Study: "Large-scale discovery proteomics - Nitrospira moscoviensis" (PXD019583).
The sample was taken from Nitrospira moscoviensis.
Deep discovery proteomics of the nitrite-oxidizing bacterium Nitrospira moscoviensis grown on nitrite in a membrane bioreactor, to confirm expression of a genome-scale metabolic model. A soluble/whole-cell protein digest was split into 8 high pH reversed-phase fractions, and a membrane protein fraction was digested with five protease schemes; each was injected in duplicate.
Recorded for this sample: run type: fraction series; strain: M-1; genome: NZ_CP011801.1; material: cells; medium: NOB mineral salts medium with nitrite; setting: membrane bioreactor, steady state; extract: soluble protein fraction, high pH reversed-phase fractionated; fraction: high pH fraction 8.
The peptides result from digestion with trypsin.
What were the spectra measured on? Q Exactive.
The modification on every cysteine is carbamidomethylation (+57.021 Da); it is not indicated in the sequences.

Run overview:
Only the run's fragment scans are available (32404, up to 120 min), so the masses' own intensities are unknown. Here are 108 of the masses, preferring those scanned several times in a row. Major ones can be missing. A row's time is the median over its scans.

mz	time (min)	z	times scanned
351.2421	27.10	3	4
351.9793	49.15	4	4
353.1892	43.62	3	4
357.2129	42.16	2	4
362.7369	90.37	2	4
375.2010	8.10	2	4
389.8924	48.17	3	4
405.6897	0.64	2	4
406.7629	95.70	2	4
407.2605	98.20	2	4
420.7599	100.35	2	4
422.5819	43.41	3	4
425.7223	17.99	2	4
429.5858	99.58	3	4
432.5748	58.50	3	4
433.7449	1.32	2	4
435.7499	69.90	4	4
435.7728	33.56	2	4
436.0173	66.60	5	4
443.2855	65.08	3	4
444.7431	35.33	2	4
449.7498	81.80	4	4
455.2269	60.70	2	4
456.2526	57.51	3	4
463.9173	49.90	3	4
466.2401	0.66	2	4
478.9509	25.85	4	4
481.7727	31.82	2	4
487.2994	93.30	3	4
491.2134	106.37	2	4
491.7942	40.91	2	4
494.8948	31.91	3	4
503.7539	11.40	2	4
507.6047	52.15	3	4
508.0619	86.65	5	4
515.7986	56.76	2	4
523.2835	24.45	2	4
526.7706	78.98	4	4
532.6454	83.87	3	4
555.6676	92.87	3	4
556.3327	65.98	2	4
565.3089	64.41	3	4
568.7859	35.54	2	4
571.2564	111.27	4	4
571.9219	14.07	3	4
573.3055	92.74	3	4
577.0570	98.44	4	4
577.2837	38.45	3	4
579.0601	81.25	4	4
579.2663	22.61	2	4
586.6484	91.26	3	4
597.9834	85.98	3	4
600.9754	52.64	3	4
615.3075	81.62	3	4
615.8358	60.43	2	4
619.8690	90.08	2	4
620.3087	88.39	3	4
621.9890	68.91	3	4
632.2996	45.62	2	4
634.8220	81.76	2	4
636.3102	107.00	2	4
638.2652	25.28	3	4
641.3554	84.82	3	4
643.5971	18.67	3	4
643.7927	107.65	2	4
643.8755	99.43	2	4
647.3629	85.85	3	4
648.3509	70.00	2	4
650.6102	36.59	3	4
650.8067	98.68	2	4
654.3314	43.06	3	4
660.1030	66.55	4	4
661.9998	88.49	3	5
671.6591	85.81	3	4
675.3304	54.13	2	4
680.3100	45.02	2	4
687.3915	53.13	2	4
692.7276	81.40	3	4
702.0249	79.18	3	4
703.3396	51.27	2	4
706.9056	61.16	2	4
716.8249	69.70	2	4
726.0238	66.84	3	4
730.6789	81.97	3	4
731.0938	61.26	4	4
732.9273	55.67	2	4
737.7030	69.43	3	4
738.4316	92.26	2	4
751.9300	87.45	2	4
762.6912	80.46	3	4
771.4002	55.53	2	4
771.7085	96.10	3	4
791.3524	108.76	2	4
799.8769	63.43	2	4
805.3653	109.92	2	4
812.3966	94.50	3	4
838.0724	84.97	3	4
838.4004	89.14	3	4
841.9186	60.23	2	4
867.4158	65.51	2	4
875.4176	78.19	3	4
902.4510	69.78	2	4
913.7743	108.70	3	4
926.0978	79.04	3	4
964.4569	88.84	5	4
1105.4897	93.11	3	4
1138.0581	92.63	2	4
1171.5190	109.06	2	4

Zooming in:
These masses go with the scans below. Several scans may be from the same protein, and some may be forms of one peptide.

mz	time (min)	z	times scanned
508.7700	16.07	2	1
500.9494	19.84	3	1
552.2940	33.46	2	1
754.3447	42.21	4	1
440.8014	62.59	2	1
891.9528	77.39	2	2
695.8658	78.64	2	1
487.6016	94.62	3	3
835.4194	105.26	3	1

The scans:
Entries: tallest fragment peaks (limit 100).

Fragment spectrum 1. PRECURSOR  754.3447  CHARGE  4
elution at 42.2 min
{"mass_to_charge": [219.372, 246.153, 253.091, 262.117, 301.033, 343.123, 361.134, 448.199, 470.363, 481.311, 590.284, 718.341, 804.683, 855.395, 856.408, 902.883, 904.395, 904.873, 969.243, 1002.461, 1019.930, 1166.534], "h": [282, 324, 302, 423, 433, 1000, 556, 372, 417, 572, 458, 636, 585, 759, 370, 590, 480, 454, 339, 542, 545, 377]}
Rank 1: none found

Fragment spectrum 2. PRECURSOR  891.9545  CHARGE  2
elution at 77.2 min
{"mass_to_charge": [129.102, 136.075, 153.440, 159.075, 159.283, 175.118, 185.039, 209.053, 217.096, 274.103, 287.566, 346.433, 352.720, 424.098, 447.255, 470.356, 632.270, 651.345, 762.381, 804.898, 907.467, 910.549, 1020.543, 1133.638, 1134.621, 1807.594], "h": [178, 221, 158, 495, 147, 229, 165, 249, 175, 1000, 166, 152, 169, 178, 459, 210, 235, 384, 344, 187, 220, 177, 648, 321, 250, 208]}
Rank 1: SADATGFLLQQGFSNVK (90%)
Protein: Putative Thiosulfate sulfurtransferase GlpE (NITMOv2_4164, A0A0K2GI61)
What each peak is: 274.103 = b3 | 1020.543 = y9 | 159.075 = b2 | 447.255 = y4 | 651.345 = y6 | 762.381 = y7-NH3 | 1133.638 = y10 | 632.270 = b7-H2O | 907.467 = y8 | 129.102 = y1-H2O

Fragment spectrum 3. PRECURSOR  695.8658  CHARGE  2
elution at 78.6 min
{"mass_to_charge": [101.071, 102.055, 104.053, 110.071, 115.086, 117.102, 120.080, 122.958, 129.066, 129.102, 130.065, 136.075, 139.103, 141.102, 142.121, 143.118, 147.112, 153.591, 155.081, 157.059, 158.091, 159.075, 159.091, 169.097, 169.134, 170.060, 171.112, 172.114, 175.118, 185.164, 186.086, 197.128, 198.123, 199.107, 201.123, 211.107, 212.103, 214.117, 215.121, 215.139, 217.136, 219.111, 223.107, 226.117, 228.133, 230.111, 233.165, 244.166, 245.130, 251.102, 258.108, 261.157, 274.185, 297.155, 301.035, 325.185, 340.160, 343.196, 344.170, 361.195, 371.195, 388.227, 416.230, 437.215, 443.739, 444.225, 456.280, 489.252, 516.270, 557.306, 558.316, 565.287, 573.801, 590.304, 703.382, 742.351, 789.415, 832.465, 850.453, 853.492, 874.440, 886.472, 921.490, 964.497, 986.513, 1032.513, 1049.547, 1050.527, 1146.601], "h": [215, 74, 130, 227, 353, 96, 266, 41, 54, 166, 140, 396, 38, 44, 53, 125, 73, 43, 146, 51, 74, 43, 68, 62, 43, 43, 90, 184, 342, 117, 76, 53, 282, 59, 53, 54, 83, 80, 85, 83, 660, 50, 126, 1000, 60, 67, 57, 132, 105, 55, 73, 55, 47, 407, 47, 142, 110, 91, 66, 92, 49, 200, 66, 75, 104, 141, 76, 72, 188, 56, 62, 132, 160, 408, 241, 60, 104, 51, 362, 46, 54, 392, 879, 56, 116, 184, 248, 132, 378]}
Rank 1: MIPQAFITQWR (99%)
Protein: Nucleotidyl transferase AbiEii/AbiGii toxin family protein (NITMOv2_3122, A0A0K2GEZ1)
What each peak is: 921.490 = y7 | 217.136 = a2 | 590.304 = y4 | 297.155 = internal PQA | 1146.601 = y9 | 850.453 = y6 | 175.118 = y1 | 120.080 = F immonium | 1049.547 = y8 | 703.382 = y5 | 101.071 = Q immonium | 516.270 = y8-H2O^2 | 1032.513 = y8-NH3 | 573.801 = y9^2 | 444.225 = internal PQAF | 565.287 = y9-NH3^2 | 104.053 = M immonium | 245.130 = b2 | 361.195 = y2 | 343.196 = y5-H2O^2 | 158.091 = y1-NH3 | 489.252 = y3 | 159.091 = W immonium | 344.170 = y2-NH3 | 557.306 = internal PQAFI

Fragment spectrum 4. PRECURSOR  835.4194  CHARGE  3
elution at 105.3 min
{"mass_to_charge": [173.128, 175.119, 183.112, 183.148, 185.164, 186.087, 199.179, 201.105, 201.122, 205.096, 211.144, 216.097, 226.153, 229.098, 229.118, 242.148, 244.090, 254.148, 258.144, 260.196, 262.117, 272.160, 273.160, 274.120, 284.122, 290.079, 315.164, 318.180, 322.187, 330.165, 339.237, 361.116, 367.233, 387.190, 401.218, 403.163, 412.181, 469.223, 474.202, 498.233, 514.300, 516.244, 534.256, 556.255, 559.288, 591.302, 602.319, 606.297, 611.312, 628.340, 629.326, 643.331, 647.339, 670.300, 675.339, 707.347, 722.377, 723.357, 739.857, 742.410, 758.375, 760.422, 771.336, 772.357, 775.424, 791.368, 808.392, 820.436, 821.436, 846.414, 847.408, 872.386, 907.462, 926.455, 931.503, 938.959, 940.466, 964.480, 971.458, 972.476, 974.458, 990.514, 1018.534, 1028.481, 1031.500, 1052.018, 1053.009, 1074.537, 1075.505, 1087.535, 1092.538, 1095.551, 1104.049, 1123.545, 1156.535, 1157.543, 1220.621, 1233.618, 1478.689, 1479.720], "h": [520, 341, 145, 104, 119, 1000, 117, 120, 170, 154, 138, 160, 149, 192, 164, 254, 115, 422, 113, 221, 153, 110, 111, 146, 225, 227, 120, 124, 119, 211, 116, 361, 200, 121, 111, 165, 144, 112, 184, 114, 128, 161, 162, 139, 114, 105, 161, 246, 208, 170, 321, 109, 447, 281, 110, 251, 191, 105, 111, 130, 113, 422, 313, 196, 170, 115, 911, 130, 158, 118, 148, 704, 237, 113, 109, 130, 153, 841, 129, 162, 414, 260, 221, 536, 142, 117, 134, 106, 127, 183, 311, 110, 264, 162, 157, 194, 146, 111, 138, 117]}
Rank 1: no confident match

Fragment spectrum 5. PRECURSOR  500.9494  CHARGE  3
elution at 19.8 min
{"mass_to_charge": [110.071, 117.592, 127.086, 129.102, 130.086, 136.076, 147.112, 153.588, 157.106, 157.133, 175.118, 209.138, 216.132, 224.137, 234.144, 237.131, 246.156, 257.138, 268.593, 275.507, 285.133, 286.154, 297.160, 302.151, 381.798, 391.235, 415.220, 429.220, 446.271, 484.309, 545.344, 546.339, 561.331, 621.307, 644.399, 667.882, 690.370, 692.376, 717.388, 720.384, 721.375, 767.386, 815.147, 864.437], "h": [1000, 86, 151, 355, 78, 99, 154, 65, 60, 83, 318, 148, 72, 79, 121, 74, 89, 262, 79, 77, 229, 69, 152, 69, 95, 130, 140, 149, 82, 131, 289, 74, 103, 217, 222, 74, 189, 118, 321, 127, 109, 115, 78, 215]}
Rank 1: ERPTHVHVVITGR (99%)
Protein: corrinoid adenosyltransferase (NITMOv2_1603, A0A0K2GBQ9)
What each peak is: 110.071 = H immonium | 175.118 = y1 | 545.344 = y5 | 644.399 = y6 | 621.307 = b5 | 429.220 = b7^2 | 391.235 = y7^2 | 720.384 = b6 | 692.376 = a6 | 446.271 = y4 | 286.154 = b2 | 302.151 = b5-H2O^2 | 157.106 = y1-H2O

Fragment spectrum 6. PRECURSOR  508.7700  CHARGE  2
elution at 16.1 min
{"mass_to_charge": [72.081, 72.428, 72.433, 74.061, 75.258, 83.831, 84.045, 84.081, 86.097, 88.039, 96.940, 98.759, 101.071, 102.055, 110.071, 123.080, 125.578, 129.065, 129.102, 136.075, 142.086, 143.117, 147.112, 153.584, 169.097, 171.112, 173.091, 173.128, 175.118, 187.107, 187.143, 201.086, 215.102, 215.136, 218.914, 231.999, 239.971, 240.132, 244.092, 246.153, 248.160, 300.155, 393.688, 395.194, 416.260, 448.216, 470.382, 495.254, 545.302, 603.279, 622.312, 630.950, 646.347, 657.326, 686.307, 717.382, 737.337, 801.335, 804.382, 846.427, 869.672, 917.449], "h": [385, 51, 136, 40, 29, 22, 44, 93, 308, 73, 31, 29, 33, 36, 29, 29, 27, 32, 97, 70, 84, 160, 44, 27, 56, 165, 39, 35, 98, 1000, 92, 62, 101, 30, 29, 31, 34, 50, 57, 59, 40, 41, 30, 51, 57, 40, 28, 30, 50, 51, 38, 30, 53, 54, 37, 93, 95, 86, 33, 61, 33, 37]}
Rank 1: VAEATEAVAR (99%)
Protein: Deoxyribose-phosphate aldolase (deoC, A0A0K2GE71)
What each peak is: 72.081 = V immonium | 171.112 = b2 | 143.117 = a2 | 175.118 = y1 | 717.382 = y7 | 846.427 = y8 | 246.153 = y2 | 416.260 = y4 | 646.347 = y6 | 545.302 = y5 | 84.045 = E-H2O immonium | 300.155 = b3 | 74.061 = T immonium | 102.055 = E immonium

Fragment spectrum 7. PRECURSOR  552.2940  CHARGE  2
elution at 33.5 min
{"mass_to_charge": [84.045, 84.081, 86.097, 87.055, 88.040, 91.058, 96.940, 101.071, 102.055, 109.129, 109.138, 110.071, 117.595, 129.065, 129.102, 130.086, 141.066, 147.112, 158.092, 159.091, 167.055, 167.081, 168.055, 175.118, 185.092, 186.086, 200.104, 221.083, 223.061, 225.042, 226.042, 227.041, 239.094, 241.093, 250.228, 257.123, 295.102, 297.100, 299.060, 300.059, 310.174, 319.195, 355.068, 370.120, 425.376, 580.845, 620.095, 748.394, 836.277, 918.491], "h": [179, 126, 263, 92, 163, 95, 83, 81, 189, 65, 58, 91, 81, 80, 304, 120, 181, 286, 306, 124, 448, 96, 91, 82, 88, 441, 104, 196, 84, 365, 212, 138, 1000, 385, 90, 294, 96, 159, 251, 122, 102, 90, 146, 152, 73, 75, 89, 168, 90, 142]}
Rank 1: NAAVAAWTTAK (99%)
Protein: corrinoid adenosyltransferase (NITMOv2_1603, A0A0K2GBQ9)
What each peak is: 186.086 = b2 | 158.092 = a2 | 129.102 = y1-H2O | 257.123 = b3 | 147.112 = y1 | 748.394 = y7 | 918.491 = y9 | 84.081 = K-NH3 immonium | 159.091 = W immonium | 130.086 = y1-NH3 | 87.055 = a1 | 319.195 = y3

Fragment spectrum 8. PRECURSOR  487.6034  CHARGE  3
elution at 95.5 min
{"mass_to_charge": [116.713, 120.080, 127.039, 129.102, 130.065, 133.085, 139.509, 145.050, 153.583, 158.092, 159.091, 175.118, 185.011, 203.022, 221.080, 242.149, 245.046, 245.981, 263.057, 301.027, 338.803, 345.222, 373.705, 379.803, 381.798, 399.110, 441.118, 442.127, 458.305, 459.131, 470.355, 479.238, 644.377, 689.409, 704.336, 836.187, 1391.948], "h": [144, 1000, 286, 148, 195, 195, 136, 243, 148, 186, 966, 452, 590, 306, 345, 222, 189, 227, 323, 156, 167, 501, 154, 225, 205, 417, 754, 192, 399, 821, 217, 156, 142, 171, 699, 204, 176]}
Rank 1: GRDLFDLWIGLR (90%)
Protein: Nucleotidyl transferase AbiEii/AbiGii toxin family protein (NITMOv2_3122, A0A0K2GEZ1)
What each peak is: 120.080 = F immonium | 159.091 = W immonium | 704.336 = b6 | 345.222 = y3 | 175.118 = y1 | 458.305 = y4 | 158.092 = y1-NH3 | 644.377 = y5

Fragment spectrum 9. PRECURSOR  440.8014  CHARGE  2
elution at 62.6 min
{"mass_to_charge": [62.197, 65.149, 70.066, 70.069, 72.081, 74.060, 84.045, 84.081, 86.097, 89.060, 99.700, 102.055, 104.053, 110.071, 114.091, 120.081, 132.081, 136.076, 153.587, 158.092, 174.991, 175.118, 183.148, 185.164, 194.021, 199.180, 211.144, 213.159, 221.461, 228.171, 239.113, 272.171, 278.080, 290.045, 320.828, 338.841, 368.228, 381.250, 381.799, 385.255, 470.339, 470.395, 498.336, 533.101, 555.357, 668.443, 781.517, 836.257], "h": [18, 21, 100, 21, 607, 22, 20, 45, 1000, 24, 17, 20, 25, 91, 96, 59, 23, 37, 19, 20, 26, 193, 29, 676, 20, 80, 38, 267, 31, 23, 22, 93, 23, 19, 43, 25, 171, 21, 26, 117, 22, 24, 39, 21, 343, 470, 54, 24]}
Rank 1: VLLGLPLR (99%)
Protein: Putative pre-16S rRNA nuclease (yqgF, A0A0K2GDI2)
What each peak is: 86.097 = L/I immonium | 185.164 = a2 | 72.081 = V immonium | 668.443 = y6 | 555.357 = y5 | 213.159 = b2 | 175.118 = y1 | 368.228 = y3-NH3 | 385.255 = y3 | 70.066 = P immonium | 498.336 = y4 | 211.144 = internal LP | 183.148 = internal LP-CO | 381.250 = internal LGLP | 158.092 = y1-NH3

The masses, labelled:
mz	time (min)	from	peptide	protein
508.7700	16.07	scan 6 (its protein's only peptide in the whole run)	VAEATEAVAR	deoC (rests on one peptide)
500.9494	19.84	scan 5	ERPTHVHVVITGR	corrinoid adenosyltransferase (A0A0K2GBQ9)
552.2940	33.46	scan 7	NAAVAAWTTAK	corrinoid adenosyltransferase (A0A0K2GBQ9)
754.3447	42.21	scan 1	no label	-
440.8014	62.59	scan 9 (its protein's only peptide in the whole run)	VLLGLPLR	yqgF (rests on one peptide)
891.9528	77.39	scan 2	SADATGFLLQQGFSNVK	Putative Thiosulfate sulfurtransferase GlpE (A0A0K2GI61)
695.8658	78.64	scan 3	MIPQAFITQWR	Nucleotidyl transferase AbiEii/AbiGii toxin family protein (A0A0K2GEZ1)
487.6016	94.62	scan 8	GRDLFDLWIGLR	Nucleotidyl transferase AbiEii/AbiGii toxin family protein (A0A0K2GEZ1)
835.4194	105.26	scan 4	no label	-

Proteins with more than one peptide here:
- Scans 3 and 8: 2 peptides of Nucleotidyl transferase AbiEii/AbiGii toxin family protein (NITMOv2_3122, A0A0K2GEZ1). These scans cover residues 1-11 and 178-189 of its 262 residues.
- Scans 5 and 7: 2 peptides of corrinoid adenosyltransferase (NITMOv2_1603, A0A0K2GBQ9). These scans cover residues 340-350 and 386-398 of its 433 residues.